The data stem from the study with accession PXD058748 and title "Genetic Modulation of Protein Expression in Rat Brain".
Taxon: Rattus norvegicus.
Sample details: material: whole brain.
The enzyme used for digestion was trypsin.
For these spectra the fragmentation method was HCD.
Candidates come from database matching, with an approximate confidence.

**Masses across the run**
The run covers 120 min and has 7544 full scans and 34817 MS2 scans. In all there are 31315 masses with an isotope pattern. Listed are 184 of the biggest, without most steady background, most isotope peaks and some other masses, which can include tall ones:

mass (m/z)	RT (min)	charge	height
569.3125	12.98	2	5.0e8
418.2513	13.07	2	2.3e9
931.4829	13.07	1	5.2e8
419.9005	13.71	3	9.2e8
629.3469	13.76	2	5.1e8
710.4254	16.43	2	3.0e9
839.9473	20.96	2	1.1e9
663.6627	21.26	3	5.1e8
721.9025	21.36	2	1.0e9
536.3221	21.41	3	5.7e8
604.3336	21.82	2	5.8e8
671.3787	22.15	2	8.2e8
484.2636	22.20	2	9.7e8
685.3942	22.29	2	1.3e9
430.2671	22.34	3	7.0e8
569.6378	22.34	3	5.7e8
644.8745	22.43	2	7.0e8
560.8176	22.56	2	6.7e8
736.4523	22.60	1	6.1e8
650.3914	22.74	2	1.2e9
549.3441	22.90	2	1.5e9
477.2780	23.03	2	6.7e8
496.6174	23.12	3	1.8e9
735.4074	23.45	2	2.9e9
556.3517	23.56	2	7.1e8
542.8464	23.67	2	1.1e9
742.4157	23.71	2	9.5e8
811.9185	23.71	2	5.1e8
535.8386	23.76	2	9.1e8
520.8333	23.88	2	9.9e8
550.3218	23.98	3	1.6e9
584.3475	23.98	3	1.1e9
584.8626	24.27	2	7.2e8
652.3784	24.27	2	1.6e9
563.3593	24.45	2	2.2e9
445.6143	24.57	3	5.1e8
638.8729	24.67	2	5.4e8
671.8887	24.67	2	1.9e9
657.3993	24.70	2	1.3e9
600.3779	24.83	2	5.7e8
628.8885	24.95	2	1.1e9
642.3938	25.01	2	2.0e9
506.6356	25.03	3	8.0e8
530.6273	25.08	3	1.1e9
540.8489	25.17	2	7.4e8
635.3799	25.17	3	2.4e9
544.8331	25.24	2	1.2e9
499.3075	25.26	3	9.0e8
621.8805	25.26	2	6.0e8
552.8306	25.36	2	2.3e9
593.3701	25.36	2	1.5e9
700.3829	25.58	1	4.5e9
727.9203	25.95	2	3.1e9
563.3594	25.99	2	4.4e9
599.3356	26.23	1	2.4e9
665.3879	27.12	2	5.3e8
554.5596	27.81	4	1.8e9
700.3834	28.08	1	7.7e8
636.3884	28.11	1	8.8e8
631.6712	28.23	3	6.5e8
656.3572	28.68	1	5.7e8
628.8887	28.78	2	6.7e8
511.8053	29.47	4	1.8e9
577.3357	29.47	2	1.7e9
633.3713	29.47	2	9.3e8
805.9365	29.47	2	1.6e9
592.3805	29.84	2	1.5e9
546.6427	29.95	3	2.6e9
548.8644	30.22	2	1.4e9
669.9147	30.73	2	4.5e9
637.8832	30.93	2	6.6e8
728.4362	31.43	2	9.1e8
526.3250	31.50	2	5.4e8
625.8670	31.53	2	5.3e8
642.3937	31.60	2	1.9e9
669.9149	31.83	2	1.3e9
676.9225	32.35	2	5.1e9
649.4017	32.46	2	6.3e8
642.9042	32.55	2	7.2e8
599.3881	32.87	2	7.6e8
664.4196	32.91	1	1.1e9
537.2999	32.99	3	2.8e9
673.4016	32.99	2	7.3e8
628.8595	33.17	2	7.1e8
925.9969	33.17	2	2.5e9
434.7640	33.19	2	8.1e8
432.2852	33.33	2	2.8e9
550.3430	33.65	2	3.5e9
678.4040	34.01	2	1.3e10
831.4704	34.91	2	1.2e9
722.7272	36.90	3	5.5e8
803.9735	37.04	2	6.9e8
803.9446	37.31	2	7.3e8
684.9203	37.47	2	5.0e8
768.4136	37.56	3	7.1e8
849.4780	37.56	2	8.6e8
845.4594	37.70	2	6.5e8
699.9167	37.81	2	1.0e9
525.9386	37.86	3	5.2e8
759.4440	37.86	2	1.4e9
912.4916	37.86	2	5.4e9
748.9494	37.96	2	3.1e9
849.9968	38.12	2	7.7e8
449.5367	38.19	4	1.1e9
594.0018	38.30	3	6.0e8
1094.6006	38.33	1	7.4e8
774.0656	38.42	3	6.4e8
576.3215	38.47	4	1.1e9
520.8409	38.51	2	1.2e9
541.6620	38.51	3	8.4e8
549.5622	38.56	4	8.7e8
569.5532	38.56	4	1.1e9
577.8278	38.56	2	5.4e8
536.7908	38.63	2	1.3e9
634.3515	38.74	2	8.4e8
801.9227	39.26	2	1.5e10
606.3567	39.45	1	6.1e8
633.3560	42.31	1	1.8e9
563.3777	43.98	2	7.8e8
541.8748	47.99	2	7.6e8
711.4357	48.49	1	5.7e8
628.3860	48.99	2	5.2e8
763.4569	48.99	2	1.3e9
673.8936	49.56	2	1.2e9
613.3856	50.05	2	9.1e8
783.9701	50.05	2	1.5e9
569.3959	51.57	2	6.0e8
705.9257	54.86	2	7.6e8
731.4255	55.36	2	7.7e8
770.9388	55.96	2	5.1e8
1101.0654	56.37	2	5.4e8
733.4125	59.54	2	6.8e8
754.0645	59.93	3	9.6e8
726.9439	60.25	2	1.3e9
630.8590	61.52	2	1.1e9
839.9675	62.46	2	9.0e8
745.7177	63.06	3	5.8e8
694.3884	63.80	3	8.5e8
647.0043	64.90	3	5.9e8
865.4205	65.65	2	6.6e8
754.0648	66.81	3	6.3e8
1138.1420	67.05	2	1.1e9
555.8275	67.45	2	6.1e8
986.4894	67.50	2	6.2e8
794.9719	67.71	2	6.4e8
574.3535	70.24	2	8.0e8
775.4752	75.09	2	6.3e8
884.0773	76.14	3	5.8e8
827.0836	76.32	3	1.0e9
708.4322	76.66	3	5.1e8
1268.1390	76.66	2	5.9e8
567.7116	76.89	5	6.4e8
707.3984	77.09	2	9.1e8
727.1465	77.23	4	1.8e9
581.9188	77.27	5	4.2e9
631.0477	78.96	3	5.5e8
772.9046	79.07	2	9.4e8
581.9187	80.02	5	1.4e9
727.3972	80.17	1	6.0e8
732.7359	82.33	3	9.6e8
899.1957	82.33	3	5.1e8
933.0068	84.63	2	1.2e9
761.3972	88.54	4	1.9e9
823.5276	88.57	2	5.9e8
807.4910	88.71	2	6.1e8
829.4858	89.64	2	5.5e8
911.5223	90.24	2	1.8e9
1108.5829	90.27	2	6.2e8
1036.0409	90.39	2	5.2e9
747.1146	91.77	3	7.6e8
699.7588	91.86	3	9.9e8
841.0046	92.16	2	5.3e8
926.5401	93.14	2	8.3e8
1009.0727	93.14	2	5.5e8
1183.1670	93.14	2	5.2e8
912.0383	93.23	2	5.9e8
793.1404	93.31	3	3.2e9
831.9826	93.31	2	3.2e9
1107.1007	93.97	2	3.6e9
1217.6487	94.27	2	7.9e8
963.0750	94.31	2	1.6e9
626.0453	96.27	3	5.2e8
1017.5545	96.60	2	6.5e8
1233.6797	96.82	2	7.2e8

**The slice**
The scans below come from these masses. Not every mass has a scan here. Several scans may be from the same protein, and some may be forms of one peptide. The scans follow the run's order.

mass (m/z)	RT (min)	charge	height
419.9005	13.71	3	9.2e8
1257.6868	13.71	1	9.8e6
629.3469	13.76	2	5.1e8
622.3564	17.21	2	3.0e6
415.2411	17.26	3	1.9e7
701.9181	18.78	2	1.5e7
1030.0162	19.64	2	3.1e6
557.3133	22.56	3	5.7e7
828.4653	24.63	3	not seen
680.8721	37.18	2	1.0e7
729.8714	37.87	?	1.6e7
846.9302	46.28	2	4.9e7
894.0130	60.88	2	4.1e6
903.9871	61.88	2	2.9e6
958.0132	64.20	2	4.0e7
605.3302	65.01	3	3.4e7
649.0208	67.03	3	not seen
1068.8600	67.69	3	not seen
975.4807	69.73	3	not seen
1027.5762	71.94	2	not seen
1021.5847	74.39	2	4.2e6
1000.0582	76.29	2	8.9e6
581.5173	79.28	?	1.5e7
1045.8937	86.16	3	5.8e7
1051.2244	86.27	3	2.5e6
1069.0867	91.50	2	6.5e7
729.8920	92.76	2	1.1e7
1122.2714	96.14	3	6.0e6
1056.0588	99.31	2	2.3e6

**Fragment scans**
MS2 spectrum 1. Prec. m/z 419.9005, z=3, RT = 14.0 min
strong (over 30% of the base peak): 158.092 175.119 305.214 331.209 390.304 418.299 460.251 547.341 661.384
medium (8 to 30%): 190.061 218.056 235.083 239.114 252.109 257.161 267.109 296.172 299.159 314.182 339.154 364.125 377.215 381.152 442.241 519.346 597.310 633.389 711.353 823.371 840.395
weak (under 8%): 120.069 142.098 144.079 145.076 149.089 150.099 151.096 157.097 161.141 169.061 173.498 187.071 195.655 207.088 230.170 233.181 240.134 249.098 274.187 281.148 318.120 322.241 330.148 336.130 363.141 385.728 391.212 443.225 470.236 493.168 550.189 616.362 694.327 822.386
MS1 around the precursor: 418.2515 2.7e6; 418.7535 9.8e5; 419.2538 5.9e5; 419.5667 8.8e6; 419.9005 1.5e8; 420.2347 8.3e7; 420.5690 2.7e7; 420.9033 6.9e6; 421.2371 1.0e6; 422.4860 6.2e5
Call: (+304.21)-IENHEGVR
Confidence: 99%
Other possibilities: none found
Source protein: Pyruvate kinase PKM (Pkm, P11980)
Labelled peaks:
175.119: y1
274.187: y2
331.209: y3
460.251: y4
597.310: y5
299.159: y5^2+
711.353: y6
840.395: y7
418.299: b1
547.341: b2
661.384: b3
158.092: y1-NH3
257.161: y2-NH3
314.182: y3-NH3
442.241: y4-H2O
443.225: y4-NH3
694.327: y6-NH3
822.386: y7-H2O
823.371: y7-NH3
391.212: b4-NH3^2+
390.304: a1
519.346: a2
633.389: a3
157.097: internal GV
169.061: internal EG-H2O
187.071: internal EG
239.114: internal HE-CO
249.098: internal HE-H2O
252.109: internal NH
267.109: internal HE
363.141: internal ENH-H2O
381.152: internal ENH
305.214: cleaved tag

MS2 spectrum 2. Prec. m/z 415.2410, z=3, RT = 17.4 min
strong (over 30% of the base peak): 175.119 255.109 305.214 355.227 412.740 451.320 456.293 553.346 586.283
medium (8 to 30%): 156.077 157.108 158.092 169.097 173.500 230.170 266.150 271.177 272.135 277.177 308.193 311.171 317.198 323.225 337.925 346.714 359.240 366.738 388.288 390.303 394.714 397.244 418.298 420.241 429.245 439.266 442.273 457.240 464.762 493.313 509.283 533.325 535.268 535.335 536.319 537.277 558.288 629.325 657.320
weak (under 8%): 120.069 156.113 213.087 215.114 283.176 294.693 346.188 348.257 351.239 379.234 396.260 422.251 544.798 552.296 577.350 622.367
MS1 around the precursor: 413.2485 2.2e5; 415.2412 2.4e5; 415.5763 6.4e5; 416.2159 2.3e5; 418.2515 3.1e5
Call: (+304.21)-DDRPPALR
Confidence: 99%
Other possibilities: none found
Source protein: Dihydropyrimidinase-related protein 1 (Crmp1, A0A8I6A2Y7)
Labelled peaks:
175.119: y1
359.240: y3
456.293: y4
553.346: y5
277.177: y5^2+
355.227: y6^2+
412.740: y7^2+
420.241: b1
535.268: b2
346.188: b3^2+
394.714: b4^2+
157.108: y1-H2O
158.092: y1-NH3
271.177: y2-NH3
439.266: y4-NH3
536.319: y5-NH3
346.714: y6-NH3^2+
169.097: internal PA
266.150: internal PPA
272.135: internal DR
379.234: internal PPAL
422.251: internal RPPA
305.214: cleaved tag

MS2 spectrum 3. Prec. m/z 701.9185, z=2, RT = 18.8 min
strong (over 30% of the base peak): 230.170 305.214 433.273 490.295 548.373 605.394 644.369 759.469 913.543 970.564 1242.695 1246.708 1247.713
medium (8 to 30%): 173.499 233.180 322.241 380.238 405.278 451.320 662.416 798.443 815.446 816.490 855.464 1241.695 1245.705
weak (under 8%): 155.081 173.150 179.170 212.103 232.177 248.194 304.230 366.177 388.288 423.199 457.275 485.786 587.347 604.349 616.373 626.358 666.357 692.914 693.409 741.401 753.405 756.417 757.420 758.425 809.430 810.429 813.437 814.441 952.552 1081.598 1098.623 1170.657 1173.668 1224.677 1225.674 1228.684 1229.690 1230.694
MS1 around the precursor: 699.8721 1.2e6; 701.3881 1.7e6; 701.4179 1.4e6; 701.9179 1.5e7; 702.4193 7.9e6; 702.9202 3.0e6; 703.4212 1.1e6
Call: (+304.21)-QGPGPGGPK(+304.21)
Confidence: 99%
Other possibilities: none found
Source protein: Splicing factor proline and glutamine rich (Sfpq, A0ABZ3NND6)
Labelled peaks:
451.320: y1
548.373: y2
605.394: y3
662.416: y4
759.469: y5
380.238: y5^2+
816.490: y6
913.543: y7
457.275: y7^2+
970.564: y8
485.786: y8^2+
433.273: b1
490.295: b2
587.347: b3
644.369: b4
798.443: b6
855.464: b7
626.358: b4-H2O
405.278: a1
616.373: a4
692.914: prec-H2O^2+
693.409: prec-NH3^2+
155.081: internal GP
212.103: internal GPG
366.177: internal PGPGG
305.214: cleaved tag

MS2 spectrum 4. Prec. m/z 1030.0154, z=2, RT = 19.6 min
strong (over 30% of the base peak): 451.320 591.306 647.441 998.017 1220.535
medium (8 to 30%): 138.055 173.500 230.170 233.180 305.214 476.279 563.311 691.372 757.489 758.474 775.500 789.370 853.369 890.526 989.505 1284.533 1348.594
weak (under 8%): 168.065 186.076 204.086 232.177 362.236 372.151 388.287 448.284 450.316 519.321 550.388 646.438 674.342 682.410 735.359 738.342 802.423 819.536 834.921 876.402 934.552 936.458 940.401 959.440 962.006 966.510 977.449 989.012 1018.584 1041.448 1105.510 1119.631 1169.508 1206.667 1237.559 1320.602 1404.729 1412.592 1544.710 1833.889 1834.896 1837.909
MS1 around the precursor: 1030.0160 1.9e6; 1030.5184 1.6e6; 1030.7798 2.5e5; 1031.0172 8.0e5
Call: (+304.21)-GNDM(+15.99)DSTQDQPVK(+304.21)
Confidence: 99%
Other possibilities: none found
Source protein: Glycylpeptide N-tetradecanoyltransferase 1 (Nmt1, Q8K1Q0)
Labelled peaks:
451.320: y1
550.388: y2
647.441: y3
775.500: y4
890.526: y5
1018.584: y6
1119.631: y7
1206.667: y8
362.236: b1
476.279: b2
591.306: b3
738.342: b4
853.369: b5
940.401: b6
1041.448: b7
1169.508: b8
1284.533: b9
1412.592: b10
757.489: y4-H2O
758.474: y4-NH3
1404.729: y10-CH4SO
674.342: b4-CH4SO
789.370: b5-CH4SO
876.402: b6-CH4SO
977.449: b7-CH4SO
1105.510: b8-CH4SO
1220.535: b9-CH4SO
1348.594: b10-CH4SO
1544.710: b12-CH4SO
448.284: a2
563.311: a3
998.017: prec-CH4SO^2+
372.151: internal QDQ
305.214: cleaved tag

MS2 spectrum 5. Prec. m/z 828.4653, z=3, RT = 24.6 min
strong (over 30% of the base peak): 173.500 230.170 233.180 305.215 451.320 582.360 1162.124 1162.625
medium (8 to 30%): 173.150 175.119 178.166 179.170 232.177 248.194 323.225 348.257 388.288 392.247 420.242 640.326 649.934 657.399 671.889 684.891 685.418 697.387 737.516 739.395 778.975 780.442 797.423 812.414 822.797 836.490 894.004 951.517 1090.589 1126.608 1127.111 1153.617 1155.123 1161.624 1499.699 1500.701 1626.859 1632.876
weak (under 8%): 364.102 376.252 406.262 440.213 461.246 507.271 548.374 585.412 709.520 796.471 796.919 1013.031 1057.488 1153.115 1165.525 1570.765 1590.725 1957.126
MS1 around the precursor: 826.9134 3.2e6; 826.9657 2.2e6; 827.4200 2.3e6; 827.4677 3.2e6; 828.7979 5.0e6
Call: (+304.21)-K(+304.21)K(+304.21)EEEDDDMK(+304.21)
Confidence: 99%
Other possibilities: none found
Source protein: Charged multivesicular body protein 4B (Chmp4b, A0A8I5ZP83)
Labelled peaks:
451.320: y1
582.360: y2
697.387: y3
812.414: y4
737.516: b1
585.412: b2^2+
649.934: b3^2+
778.975: b5^2+
836.490: b6^2+
894.004: b7^2+
951.517: b8^2+
709.520: a1
305.215: cleaved tag

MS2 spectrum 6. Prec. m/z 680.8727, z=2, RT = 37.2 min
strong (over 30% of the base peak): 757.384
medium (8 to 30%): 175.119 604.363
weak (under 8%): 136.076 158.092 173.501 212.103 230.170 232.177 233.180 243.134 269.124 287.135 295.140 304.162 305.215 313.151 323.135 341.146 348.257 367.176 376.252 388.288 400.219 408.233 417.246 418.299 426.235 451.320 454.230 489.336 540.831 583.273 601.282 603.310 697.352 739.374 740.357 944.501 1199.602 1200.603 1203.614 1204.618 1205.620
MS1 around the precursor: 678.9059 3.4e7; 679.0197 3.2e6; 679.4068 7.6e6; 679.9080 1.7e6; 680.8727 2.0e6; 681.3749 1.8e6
Call: (+304.21)-ALDPGGELER
Confidence: 99%
Other possibilities: none found
Source protein: Vacuolar ATPase assembly protein VMA12 (Vma12, Q5BK13)
Labelled peaks:
175.119: y1
304.162: y2
417.246: y3
603.310: y5
757.384: y7
376.252: b1
489.336: b2
604.363: b3
944.501: b7
158.092: y1-NH3
287.135: y2-NH3
400.219: y3-NH3
739.374: y7-H2O
740.357: y7-NH3
348.257: a1
212.103: internal PGG
243.134: internal EL
341.146: internal PGGE
454.230: internal PGGEL
583.273: internal PGGELE
305.215: cleaved tag

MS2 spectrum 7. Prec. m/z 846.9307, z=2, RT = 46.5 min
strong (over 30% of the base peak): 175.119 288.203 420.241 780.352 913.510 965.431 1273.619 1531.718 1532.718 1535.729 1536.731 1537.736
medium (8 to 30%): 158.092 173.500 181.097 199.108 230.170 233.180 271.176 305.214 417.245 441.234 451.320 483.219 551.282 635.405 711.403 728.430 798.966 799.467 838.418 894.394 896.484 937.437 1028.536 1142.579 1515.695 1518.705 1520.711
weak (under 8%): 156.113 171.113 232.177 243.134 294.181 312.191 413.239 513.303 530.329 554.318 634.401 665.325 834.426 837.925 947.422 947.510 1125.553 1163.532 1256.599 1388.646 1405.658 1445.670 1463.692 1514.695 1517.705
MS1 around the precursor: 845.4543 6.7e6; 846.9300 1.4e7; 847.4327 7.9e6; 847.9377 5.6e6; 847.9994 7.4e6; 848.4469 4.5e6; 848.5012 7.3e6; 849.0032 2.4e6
Call: (+304.21)-DMNDNAPTIEIR
Confidence: 99%
Other possibilities: none found
Source protein: Protocadherin 1 (Pcdh1, A0A8I5XVV3)
Labelled peaks:
175.119: y1
288.203: y2
417.245: y3
530.329: y4
728.430: y6
799.467: y7
913.510: y8
1028.536: y9
1142.579: y10
1273.619: y11
420.241: b1
551.282: b2
665.325: b3
780.352: b4
894.394: b5
965.431: b6
1163.532: b8
1405.658: b10
158.092: y1-NH3
271.176: y2-NH3
513.303: y4-NH3
711.403: y6-NH3
896.484: y8-NH3
1125.553: y10-NH3
1256.599: y11-NH3
947.422: b6-H2O
937.437: a6
837.925: prec-H2O^2+
838.418: prec-NH3^2+
171.113: internal PT-CO
181.097: internal PT-H2O
199.108: internal PT
243.134: internal IE
294.181: internal PTI-H2O
312.191: internal PTI
441.234: internal PTIE
554.318: internal PTIEI
305.214: cleaved tag

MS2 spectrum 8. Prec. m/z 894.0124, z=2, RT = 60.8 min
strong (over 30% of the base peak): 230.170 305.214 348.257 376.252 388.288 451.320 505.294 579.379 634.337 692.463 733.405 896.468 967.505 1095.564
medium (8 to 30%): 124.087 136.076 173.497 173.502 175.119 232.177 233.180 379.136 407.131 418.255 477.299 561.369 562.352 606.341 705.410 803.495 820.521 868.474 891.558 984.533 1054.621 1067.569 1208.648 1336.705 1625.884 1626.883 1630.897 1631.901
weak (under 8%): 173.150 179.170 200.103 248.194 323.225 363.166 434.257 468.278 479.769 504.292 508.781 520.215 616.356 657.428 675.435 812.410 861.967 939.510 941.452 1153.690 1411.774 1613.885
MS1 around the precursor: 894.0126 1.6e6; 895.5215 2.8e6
Call: (+304.21)-AEEVYAQLQK(+304.21)
Confidence: 99%
Other possibilities: none found
Source protein: Coiled-coil and C2 domain-containing protein 1B (Cc2d1b, Q5FVK6)
Labelled peaks:
451.320: y1
579.379: y2
692.463: y3
820.521: y4
891.558: y5
1054.621: y6
1153.690: y7
1411.774: y9
376.252: b1
505.294: b2
634.337: b3
733.405: b4
896.468: b5
967.505: b6
1095.564: b7
1208.648: b8
1336.705: b9
561.369: y2-H2O
562.352: y2-NH3
675.435: y3-NH3
803.495: y4-NH3
348.257: a1
477.299: a2
606.341: a3
705.410: a4
868.474: a5
939.510: a6
1067.569: a7
200.103: internal AQ
363.166: internal YAQ
136.076: imm. Y
305.214: cleaved tag

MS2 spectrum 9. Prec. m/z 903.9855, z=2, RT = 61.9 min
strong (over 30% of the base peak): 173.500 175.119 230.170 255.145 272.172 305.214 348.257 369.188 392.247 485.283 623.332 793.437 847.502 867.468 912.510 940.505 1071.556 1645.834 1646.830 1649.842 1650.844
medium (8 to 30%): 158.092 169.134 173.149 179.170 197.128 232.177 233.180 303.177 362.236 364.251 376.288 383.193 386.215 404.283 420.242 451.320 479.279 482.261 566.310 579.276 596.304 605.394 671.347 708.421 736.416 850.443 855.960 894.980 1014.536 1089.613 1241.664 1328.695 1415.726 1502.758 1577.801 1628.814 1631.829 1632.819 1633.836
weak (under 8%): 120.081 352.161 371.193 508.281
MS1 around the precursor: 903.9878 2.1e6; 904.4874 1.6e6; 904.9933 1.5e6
Call: (+304.21)-SSSGLGFPVGEVNPR
Confidence: 99%
Other possibilities: none found
Source protein: Dendrin (Ddn, P50617)
Labelled peaks:
175.119: y1
272.172: y2
386.215: y3
485.283: y4
671.347: y6
867.468: y8
1014.536: y9
1071.556: y10
1241.664: y12
1328.695: y13
1415.726: y14
392.247: b1
479.279: b2
566.310: b3
623.332: b4
736.416: b5
793.437: b6
940.505: b7
158.092: y1-NH3
255.145: y2-NH3
369.188: y3-NH3
850.443: y8-NH3
364.251: a1
708.421: a5
912.510: a7
894.980: prec-H2O^2+
169.134: internal PV-CO
197.128: internal PV
383.193: internal PVGE
482.261: internal PVGEV
596.304: internal PVGEVN
120.081: imm. F
305.214: cleaved tag

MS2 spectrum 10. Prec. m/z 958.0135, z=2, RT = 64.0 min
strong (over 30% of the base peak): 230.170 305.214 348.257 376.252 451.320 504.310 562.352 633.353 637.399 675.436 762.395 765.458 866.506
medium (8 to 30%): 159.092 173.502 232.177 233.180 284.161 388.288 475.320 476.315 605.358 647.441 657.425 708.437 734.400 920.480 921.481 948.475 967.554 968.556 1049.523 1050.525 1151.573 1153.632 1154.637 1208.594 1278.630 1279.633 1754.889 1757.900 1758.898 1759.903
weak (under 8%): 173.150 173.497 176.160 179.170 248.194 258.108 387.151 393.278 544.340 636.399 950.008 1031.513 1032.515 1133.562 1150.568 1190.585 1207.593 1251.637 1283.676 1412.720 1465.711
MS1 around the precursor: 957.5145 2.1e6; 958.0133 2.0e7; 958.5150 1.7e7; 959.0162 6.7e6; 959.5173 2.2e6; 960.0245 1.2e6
Call: (+304.21)-AQEEWTTGAWK(+304.21)
Confidence: 99%
Other possibilities: none found
Source protein: Secretory carrier-associated membrane protein 5 (Scamp5, Q9JKE3)
Labelled peaks:
451.320: y1
637.399: y2
708.437: y3
765.458: y4
866.506: y5
967.554: y6
1153.632: y7
376.252: b1
504.310: b2
633.353: b3
762.395: b4
948.475: b5
1049.523: b6
1150.568: b7
1207.593: b8
1278.630: b9
1031.513: b6-H2O
348.257: a1
476.315: a2
605.358: a3
734.400: a4
920.480: a5
258.108: internal QE
387.151: internal QEE
159.092: imm. W
305.214: cleaved tag
921.481: a5 isotope
968.556: y6 isotope
1032.515: b6-H2O isotope

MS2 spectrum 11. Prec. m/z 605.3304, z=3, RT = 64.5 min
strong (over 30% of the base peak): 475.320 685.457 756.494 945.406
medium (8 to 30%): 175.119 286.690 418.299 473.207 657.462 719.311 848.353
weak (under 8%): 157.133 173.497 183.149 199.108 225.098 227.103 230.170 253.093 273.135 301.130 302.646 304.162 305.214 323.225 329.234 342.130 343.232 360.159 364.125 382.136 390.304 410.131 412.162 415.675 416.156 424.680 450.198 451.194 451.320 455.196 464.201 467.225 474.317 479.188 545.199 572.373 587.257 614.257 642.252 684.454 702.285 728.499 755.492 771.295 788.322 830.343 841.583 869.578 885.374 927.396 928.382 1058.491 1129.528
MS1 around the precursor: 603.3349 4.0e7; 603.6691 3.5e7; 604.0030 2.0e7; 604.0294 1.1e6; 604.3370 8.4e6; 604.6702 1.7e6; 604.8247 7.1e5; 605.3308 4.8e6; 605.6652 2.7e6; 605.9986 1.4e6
Call: (+304.21)-LGPLALPEDHYER
Confidence: 99%
Other possibilities: none found
Source protein: Protocadherin 1 (Pcdh1, A0A8I5XVV3)
Labelled peaks:
175.119: y1
304.162: y2
467.225: y3
302.646: y4^2+
719.311: y5
360.159: y5^2+
848.353: y6
424.680: y6^2+
945.406: y7
473.207: y7^2+
1058.491: y8
1129.528: y9
418.299: b1
475.320: b2
572.373: b3
685.457: b4
756.494: b5
869.578: b6
450.198: y3-NH3
587.257: y4-NH3
702.285: y5-NH3
830.343: y6-H2O
415.675: y6-H2O^2+
927.396: y7-H2O
928.382: y7-NH3
464.201: y7-H2O^2+
390.304: a1
657.462: a4
728.499: a5
841.583: a6
199.108: internal PE-CO
225.098: internal DH-CO
227.103: internal PE
253.093: internal DH
273.135: internal HY-CO
301.130: internal HY
342.130: internal PED
364.125: internal EDH-H2O
382.136: internal EDH
416.156: internal DHY
479.188: internal PEDH
545.199: internal EDHY
642.252: internal PEDHY
771.295: internal PEDHYE
305.214: cleaved tag

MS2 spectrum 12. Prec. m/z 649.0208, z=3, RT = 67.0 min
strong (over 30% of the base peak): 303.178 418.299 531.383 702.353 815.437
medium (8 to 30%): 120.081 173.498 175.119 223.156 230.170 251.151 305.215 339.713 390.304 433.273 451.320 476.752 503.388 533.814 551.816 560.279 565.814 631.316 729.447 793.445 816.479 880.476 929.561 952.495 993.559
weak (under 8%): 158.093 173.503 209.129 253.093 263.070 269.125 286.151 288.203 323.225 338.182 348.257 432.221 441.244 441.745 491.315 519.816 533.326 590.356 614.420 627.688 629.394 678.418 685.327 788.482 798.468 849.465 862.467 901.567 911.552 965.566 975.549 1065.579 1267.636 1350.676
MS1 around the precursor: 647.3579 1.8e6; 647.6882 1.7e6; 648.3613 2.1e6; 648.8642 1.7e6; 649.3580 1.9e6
Call: (+304.21)-LIM(+15.99)DSLHIAAQEQR
Confidence: 99%
Other possibilities: none found
Source protein: Mitofusin-2 (Mfn2, Q8R500)
Labelled peaks:
175.119: y1
303.178: y2
432.221: y3
560.279: y4
631.316: y5
702.353: y6
815.437: y7
952.495: y8
476.752: y8^2+
1065.579: y9
1267.636: y11
418.299: b1
531.383: b2
678.418: b3
793.445: b4
880.476: b5
993.559: b6
565.814: b7^2+
158.093: y1-NH3
286.151: y2-NH3
685.327: y6-NH3
1350.676: y12-CH4SO
614.420: b3-CH4SO
729.447: b4-CH4SO
816.479: b5-CH4SO
862.467: b5-H2O
929.561: b6-CH4SO
975.549: b6-H2O
390.304: a1
503.388: a2
965.566: a6
627.688: prec-CH4SO^3+
223.156: internal LH-CO
251.151: internal LH
263.070: internal M(+15.99)D
338.182: internal SLH
305.215: cleaved tag

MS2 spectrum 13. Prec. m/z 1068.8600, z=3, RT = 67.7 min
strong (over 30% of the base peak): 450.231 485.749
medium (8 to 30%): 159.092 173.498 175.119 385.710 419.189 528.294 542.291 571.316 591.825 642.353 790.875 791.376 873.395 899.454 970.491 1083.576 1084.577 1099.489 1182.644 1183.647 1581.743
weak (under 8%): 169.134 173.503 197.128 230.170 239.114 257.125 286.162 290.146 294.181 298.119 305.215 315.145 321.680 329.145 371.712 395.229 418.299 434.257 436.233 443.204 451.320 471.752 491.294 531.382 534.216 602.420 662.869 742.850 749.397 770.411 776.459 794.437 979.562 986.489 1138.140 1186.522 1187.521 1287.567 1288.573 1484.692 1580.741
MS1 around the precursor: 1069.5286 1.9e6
Call: (+304.21)-EHAQEAIVWQQPPVTSPEPLEDEDR
Confidence: 99%
Other possibilities: none found
Source protein: Protein phosphatase 1 regulatory subunit 16A (Ppp1r16a, A6HSC4)
Labelled peaks:
175.119: y1
290.146: y2
419.189: y3
534.216: y4
873.395: y7
1099.489: y9
1186.522: y10
1287.567: y11
1580.741: y14
790.875: y14^2+
434.257: b1
571.316: b2
286.162: b2^2+
642.353: b3
321.680: b3^2+
770.411: b4
385.710: b4^2+
899.454: b5
450.231: b5^2+
970.491: b6
485.749: b6^2+
1083.576: b7
542.291: b7^2+
1182.644: b8
591.825: b8^2+
169.134: internal PV-CO
197.128: internal PV
257.125: internal QQ
294.181: internal PPV
315.145: internal WQ
329.145: internal AQE
395.229: internal PPVT
443.204: internal WQQ
159.092: imm. W
305.215: cleaved tag
1084.577: b7 isotope
1183.647: b8 isotope
1187.521: y10 isotope
1288.573: y11 isotope
1581.743: y14 isotope

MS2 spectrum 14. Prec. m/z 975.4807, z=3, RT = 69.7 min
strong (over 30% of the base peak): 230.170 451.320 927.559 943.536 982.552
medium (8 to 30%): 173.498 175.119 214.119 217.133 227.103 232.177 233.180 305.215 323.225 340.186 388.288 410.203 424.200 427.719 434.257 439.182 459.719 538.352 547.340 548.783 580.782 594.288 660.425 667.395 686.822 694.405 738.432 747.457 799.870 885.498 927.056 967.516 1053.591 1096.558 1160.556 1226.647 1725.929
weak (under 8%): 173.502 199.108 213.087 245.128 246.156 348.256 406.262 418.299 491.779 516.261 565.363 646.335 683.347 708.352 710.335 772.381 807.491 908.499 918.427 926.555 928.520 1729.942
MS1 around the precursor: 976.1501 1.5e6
Call: (+304.21)-EM(+15.99)EHALEPDPELC(+57.02)APFAESK(+304.21)
Confidence: 99%
Other possibilities: none found
Source protein: RIKEN cDNA D430041D05 gene like (G2, A0A8I6GJS5)
Labelled peaks:
451.320: y1
538.352: y2
667.395: y3
738.432: y4
885.498: y5
982.552: y6
491.779: y6^2+
1053.591: y7
434.257: b1
710.335: b3
424.200: b4^2+
918.427: b5
459.719: b5^2+
516.261: b6^2+
1160.556: b7
580.782: b7^2+
686.822: b9^2+
799.870: b11^2+
646.335: b3-CH4SO
967.516: b6-CH4SO
1096.558: b7-CH4SO
406.262: a1
340.186: internal LEP
439.182: internal EPDP
305.215: cleaved tag

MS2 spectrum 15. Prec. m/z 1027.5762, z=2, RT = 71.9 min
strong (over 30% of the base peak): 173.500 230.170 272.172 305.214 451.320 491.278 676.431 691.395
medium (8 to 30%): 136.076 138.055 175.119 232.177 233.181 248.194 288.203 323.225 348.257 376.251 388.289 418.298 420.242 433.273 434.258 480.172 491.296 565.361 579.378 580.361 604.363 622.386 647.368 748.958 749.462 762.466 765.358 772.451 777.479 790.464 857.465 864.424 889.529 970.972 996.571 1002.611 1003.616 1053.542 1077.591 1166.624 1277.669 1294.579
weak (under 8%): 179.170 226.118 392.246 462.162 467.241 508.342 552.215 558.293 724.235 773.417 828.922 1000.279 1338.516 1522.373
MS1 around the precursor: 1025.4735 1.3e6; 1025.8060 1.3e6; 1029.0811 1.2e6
Call: (+304.21)-ADISVVIC(+57.02)DTPQK(+304.21)
Confidence: 99%
Other possibilities: none found
Source protein: Long-chain-fatty-acid--CoA ligase 5 (Acsl5, O88813)
Labelled peaks:
451.320: y1
579.378: y2
676.431: y3
777.479: y4
376.251: b1
491.278: b2
604.363: b3
691.395: b4
790.464: b5
889.529: b6
1002.611: b7
1277.669: b9
772.451: b5-H2O
348.257: a1
762.466: a5
305.214: cleaved tag
1003.616: b7 isotope

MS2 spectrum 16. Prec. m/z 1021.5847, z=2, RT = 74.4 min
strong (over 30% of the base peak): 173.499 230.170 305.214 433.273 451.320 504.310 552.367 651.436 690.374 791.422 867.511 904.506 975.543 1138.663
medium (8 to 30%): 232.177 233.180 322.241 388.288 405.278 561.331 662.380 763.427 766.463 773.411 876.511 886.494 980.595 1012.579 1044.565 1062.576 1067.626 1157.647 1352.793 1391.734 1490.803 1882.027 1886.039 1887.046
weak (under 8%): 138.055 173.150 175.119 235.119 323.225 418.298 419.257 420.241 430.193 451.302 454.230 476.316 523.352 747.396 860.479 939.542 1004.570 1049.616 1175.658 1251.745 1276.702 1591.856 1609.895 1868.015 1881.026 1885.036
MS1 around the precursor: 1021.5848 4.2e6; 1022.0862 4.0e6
Call: (+304.21)-QAGETIASLTDVTK(+304.21)
Confidence: 99%
Other possibilities: none found
Source protein: Alpha-catulin (Ctnnal1, D4A739)
Labelled peaks:
451.320: y1
552.367: y2
651.436: y3
766.463: y4
867.511: y5
980.595: y6
1067.626: y7
1138.663: y8
1251.745: y9
1352.793: y10
1609.895: y13
433.273: b1
504.310: b2
561.331: b3
690.374: b4
791.422: b5
904.506: b6
975.543: b7
1062.576: b8
1175.658: b9
1276.702: b10
1391.734: b11
1490.803: b12
1591.856: b13
1049.616: y7-H2O
773.411: b5-H2O
886.494: b6-H2O
1044.565: b8-H2O
1157.647: b9-H2O
405.278: a1
476.316: a2
662.380: a4
763.427: a5
876.511: a6
1012.579: prec-H2O^2+
305.214: cleaved tag

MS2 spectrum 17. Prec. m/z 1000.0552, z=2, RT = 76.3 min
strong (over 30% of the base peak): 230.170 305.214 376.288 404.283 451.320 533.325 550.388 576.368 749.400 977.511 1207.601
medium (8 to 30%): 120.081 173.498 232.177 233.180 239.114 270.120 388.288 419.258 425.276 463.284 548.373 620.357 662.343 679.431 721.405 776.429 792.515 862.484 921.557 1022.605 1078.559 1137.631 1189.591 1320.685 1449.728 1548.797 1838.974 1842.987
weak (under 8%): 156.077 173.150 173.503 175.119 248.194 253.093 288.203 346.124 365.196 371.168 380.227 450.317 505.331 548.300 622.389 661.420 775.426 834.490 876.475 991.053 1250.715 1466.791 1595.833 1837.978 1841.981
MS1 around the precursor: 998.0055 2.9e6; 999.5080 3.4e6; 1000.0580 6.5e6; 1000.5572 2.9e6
Call: (+304.21)-VESEIDTELEVK(+304.21)
Confidence: 99%
Other possibilities: none found
Source protein: Plexin C1 (Plxnc1, A0A8I5ZKT8)
Labelled peaks:
451.320: y1
550.388: y2
679.431: y3
792.515: y4
921.557: y5
1022.605: y6
1137.631: y7
1250.715: y8
1466.791: y10
1595.833: y11
404.283: b1
533.325: b2
620.357: b3
749.400: b4
862.484: b5
977.511: b6
1078.559: b7
1207.601: b8
1320.685: b9
1449.728: b10
1548.797: b11
661.420: y3-H2O
1189.591: b8-H2O
376.288: a1
505.331: a2
721.405: a4
834.490: a5
991.053: prec-H2O^2+
346.124: internal ESE
305.214: cleaved tag

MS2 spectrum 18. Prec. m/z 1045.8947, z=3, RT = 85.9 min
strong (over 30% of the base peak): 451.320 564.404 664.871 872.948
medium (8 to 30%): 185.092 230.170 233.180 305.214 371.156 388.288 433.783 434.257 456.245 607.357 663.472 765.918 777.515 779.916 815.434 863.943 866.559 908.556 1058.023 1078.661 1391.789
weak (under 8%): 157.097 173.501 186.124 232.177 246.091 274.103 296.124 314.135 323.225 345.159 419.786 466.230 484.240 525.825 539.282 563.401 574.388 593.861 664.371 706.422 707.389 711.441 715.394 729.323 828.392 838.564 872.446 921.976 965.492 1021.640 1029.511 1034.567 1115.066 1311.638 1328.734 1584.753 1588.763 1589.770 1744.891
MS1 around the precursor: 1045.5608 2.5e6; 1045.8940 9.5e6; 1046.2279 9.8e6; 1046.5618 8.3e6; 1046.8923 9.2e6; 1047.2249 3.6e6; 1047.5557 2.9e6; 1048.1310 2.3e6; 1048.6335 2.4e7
Call: (+304.21)-EK(+304.21)PSYDTEADPSEGLMNVLK(+304.21)
Confidence: 99%
Other possibilities: none found
Source protein: Calcyclin-binding protein (Cacybp, Q6AYK6)
Labelled peaks:
451.320: y1
564.404: y2
663.472: y3
777.515: y4
908.556: y5
1021.640: y6
1078.661: y7
1391.789: y10
434.257: b1
866.559: b2
433.783: b2^2+
525.825: b4^2+
607.357: b5^2+
1328.734: b6
664.871: b6^2+
715.394: b7^2+
779.916: b8^2+
815.434: b9^2+
1744.891: b10
872.948: b10^2+
1029.511: b13^2+
1058.023: b14^2+
863.943: b10-H2O^2+
838.564: a2
157.097: internal PS-CO
185.092: internal PS
246.091: internal MN
274.103: internal SEG
296.124: internal PSE-H2O
314.135: internal PSE
345.159: internal MNV
371.156: internal ADPS
484.240: internal PSEGL
305.214: cleaved tag

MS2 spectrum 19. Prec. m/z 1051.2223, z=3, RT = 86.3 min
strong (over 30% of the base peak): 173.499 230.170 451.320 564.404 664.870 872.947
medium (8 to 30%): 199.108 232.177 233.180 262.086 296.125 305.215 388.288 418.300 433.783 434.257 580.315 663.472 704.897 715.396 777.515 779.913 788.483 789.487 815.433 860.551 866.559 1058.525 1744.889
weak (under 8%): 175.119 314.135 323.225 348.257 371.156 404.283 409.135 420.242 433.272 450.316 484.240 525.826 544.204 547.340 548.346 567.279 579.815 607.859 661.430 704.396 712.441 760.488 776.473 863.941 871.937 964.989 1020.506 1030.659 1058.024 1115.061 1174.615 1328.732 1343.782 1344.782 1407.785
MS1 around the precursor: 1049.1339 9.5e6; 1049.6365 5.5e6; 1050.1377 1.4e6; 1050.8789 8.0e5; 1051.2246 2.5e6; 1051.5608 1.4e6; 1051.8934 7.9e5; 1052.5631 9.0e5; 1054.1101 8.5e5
Relative to scan 18, the neutral mass is about 15.98 Da heavier. The peaks in common include that scan's b9^2+, b10, b10^2+, b14^2+, y1, y2, y3 and y4. Shifted by that mass: scan 18's y10 to 1407.785.
Call: (+304.21)-EK(+304.21)PSYDTEADPSEGLM(+15.99)NVLK(+304.21)
Confidence: 99%
Other possibilities: none found
Source protein: Calcyclin-binding protein (Cacybp, Q6AYK6)
Labelled peaks:
451.320: y1
564.404: y2
663.472: y3
777.515: y4
1407.785: y10
704.396: y10^2+
434.257: b1
866.559: b2
433.783: b2^2+
525.826: b4^2+
1328.732: b6
664.870: b6^2+
715.396: b7^2+
779.913: b8^2+
815.433: b9^2+
1744.889: b10
872.947: b10^2+
964.989: b12^2+
1058.024: b14^2+
760.488: y4-NH3
860.551: y5-CH4SO
1030.659: y7-CH4SO
1343.782: y10-CH4SO
863.941: b10-H2O^2+
1020.506: b13-H2O^2+
262.086: internal M(+15.99)N
296.125: internal PSE-H2O
314.135: internal PSE
371.156: internal ADPS
484.240: internal PSEGL
305.215: cleaved tag
704.897: y10^2+ isotope
1058.525: b14^2+ isotope
1344.782: y10-CH4SO isotope

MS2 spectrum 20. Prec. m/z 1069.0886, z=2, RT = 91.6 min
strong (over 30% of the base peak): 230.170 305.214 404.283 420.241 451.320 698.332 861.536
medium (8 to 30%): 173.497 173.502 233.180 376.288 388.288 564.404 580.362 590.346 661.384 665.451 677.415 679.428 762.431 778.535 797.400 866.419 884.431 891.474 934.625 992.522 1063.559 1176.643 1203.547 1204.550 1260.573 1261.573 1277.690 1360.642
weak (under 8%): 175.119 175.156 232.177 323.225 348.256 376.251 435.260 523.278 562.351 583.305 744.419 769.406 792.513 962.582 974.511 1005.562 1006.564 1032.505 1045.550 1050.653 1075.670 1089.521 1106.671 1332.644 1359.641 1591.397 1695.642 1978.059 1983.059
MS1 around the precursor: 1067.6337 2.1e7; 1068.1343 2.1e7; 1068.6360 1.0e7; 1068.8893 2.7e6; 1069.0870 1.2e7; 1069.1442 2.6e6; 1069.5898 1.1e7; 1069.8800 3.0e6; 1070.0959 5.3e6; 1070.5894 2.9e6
Call: (+304.21)-DYDVSFGDGVLTIK(+304.21)
Confidence: 99%
Other possibilities: none found
Source protein: Frataxin, mitochondrial (Fxn, D3ZYW7)
Labelled peaks:
451.320: y1
564.404: y2
665.451: y3
778.535: y4
934.625: y6
1106.671: y8
420.241: b1
583.305: b2
698.332: b3
797.400: b4
884.431: b5
1203.547: b8
1260.573: b9
1359.641: b10
866.419: b5-H2O
769.406: a4
305.214: cleaved tag
1204.550: b8 isotope
1261.573: b9 isotope

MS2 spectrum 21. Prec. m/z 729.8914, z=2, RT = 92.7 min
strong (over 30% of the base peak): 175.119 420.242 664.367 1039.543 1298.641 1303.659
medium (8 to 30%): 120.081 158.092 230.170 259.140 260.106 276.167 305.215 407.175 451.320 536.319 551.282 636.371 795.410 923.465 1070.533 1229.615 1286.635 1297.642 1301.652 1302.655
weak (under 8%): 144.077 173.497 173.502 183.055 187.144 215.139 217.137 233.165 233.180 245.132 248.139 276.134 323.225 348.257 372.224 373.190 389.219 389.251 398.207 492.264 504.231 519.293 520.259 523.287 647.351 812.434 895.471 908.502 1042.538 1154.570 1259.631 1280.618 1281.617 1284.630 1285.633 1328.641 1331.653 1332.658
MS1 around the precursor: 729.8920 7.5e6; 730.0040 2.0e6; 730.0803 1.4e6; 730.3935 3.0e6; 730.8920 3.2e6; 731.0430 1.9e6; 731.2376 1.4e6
Call: (+304.21)-DMIMQFITR
Confidence: 99%
Other possibilities: none found
Source protein: Dynamin-3 (Dnm3, Q08877)
Labelled peaks:
175.119: y1
276.167: y2
389.251: y3
536.319: y4
908.502: y7
1039.543: y8
420.242: b1
551.282: b2
664.367: b3
795.410: b4
923.465: b5
1070.533: b6
158.092: y1-NH3
259.140: y2-NH3
372.224: y3-NH3
519.293: y4-NH3
647.351: y5-NH3
523.287: a2
636.371: a3
895.471: a5
1042.538: a6
187.144: internal IT-CO
215.139: internal IT
217.137: internal MI-CO
245.132: internal MI
248.139: internal QF-CO
260.106: internal MQ
276.134: internal QF
373.190: internal IMQ
389.219: internal QFI
407.175: internal MQF
504.231: internal MIMQ
520.259: internal IMQF
120.081: imm. F
305.215: cleaved tag

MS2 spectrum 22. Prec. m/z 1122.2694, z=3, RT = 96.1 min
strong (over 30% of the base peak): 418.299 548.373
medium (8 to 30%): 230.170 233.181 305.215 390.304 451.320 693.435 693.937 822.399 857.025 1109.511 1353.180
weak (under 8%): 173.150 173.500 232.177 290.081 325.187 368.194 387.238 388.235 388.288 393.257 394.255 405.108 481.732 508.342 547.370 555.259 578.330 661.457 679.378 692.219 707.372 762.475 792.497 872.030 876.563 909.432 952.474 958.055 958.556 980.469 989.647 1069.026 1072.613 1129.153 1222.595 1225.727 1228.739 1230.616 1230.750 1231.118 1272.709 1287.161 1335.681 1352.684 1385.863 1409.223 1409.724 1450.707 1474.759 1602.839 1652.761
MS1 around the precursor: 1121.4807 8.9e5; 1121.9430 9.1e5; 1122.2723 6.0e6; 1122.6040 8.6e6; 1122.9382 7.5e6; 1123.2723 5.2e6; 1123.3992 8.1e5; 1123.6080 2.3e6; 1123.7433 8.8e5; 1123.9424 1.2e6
Call: (+304.21)-IC(+57.02)EDSAEILDSDVLDRPLNIMIPK(+304.21)
Confidence: 99%
Other possibilities: none found
Source protein: Transportin-1 (Tnpo1, F1LQP9)
Labelled peaks:
451.320: y1
548.373: y2
661.457: y3
792.497: y4
1385.863: y9
693.435: y9^2+
857.025: y12^2+
958.055: y14^2+
418.299: b1
578.330: b2
707.372: b3
822.399: b4
909.432: b5
980.469: b6
1109.511: b7
1222.595: b8
1335.681: b9
1450.707: b10
1652.761: b12
1230.616: b19^2+
1287.161: b20^2+
1352.684: b21^2+
1409.223: b22^2+
388.235: y4-NH3^2+
390.304: a1
679.378: a3
952.474: a6
290.081: internal C(+57.02)E
325.187: internal PLN
405.108: internal C(+57.02)ED
305.215: cleaved tag
693.937: y9^2+ isotope
958.556: y14^2+ isotope
1231.118: b19^2+ isotope
1353.180: b21^2+ isotope
1409.724: b22^2+ isotope

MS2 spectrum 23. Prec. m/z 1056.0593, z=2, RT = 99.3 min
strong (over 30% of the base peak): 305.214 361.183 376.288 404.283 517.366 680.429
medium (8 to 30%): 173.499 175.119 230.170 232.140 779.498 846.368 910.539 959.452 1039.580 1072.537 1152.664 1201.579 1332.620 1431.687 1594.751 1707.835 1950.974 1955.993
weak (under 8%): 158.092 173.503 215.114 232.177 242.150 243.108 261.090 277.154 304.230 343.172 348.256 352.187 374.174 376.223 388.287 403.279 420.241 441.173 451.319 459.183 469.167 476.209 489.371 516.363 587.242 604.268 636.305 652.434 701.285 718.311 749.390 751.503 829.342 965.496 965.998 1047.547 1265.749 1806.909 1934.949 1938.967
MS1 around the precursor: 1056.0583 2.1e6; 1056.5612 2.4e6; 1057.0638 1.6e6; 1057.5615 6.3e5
Call: (+304.21)-VLYVMELLQNQDEGR
Confidence: 99%
Other possibilities: none found
Source protein: Enhancer of mRNA-decapping protein 4 (Edc4, Q3ZAV8)
Labelled peaks:
175.119: y1
232.140: y2
361.183: y3
476.209: y4
604.268: y5
718.311: y6
846.368: y7
959.452: y8
1072.537: y9
1201.579: y10
1332.620: y11
1431.687: y12
1594.751: y13
1707.835: y14
404.283: b1
517.366: b2
680.429: b3
779.498: b4
910.539: b5
1039.580: b6
1152.664: b7
1265.749: b8
158.092: y1-NH3
215.114: y2-NH3
343.172: y3-H2O
459.183: y4-NH3
587.242: y5-NH3
701.285: y6-NH3
829.342: y7-NH3
376.288: a1
489.371: a2
652.434: a3
751.503: a4
1047.547: prec-NH3^2+
242.150: internal LQ
243.108: internal QN
261.090: internal ME
277.154: internal LY
374.174: internal MEL
376.223: internal LYV
305.214: cleaved tag

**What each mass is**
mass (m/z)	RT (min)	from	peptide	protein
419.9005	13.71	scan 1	(+304.21)-IENHEGVR	Pkm
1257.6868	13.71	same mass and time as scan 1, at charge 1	(+304.21)-IENHEGVR	Pkm
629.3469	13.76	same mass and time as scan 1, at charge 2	(+304.21)-IENHEGVR	Pkm
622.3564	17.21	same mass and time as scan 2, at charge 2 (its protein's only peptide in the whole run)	(+304.21)-DDRPPALR	Crmp1 (rests on one peptide)
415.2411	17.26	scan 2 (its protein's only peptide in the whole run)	(+304.21)-DDRPPALR	Crmp1 (rests on one peptide)
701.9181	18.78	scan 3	(+304.21)-QGPGPGGPK(+304.21)	Sfpq
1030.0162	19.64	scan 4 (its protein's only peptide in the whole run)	(+304.21)-GNDM(+15.99)DSTQDQPVK(+304.21)	Nmt1 (rests on one peptide)
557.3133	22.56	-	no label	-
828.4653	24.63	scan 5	(+304.21)-K(+304.21)K(+304.21)EEEDDDMK(+304.21)	Chmp4b
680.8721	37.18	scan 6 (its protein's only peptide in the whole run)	(+304.21)-ALDPGGELER	Vma12 (rests on one peptide)
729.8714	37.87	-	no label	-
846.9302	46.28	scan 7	(+304.21)-DMNDNAPTIEIR	Pcdh1
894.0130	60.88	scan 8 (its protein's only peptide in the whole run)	(+304.21)-AEEVYAQLQK(+304.21)	Cc2d1b (rests on one peptide)
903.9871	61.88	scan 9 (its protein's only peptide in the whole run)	(+304.21)-SSSGLGFPVGEVNPR	Ddn (rests on one peptide)
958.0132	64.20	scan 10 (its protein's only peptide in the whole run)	(+304.21)-AQEEWTTGAWK(+304.21)	Scamp5 (rests on one peptide)
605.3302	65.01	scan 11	(+304.21)-LGPLALPEDHYER	Pcdh1
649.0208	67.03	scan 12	(+304.21)-LIM(+15.99)DSLHIAAQEQR	Mfn2
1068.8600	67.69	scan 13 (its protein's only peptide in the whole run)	(+304.21)-EHAQEAIVWQQPPVTSPEPLEDEDR	Ppp1r16a (rests on one peptide)
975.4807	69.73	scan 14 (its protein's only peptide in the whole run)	(+304.21)-EM(+15.99)EHALEPDPELC(+57.02)APFAESK(+304.21)	RIKEN cDNA D430041D05 gene like (A0A8I6GJS5) (rests on one peptide)
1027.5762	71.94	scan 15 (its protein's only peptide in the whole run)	(+304.21)-ADISVVIC(+57.02)DTPQK(+304.21)	Acsl5 (rests on one peptide)
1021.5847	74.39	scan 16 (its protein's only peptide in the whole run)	(+304.21)-QAGETIASLTDVTK(+304.21)	Ctnnal1 (rests on one peptide)
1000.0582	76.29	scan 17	(+304.21)-VESEIDTELEVK(+304.21)	Plxnc1
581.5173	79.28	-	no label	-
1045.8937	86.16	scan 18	(+304.21)-EK(+304.21)PSYDTEADPSEGLMNVLK(+304.21)	Cacybp
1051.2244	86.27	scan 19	(+304.21)-EK(+304.21)PSYDTEADPSEGLM(+15.99)NVLK(+304.21)	Cacybp
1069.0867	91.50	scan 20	(+304.21)-DYDVSFGDGVLTIK(+304.21)	Fxn
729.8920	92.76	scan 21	(+304.21)-DMIMQFITR	Dnm3
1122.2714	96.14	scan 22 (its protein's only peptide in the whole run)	(+304.21)-IC(+57.02)EDSAEILDSDVLDRPLNIMIPK(+304.21)	Tnpo1 (rests on one peptide)
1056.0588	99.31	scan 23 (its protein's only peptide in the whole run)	(+304.21)-VLYVMELLQNQDEGR	Edc4 (rests on one peptide)

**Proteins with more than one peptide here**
- Scans 7 and 11: 2 peptides of Protocadherin 1 (Pcdh1, A0A8I5XVV3). These scans cover residues 372-383 and 1072-1084 of its 1231 residues.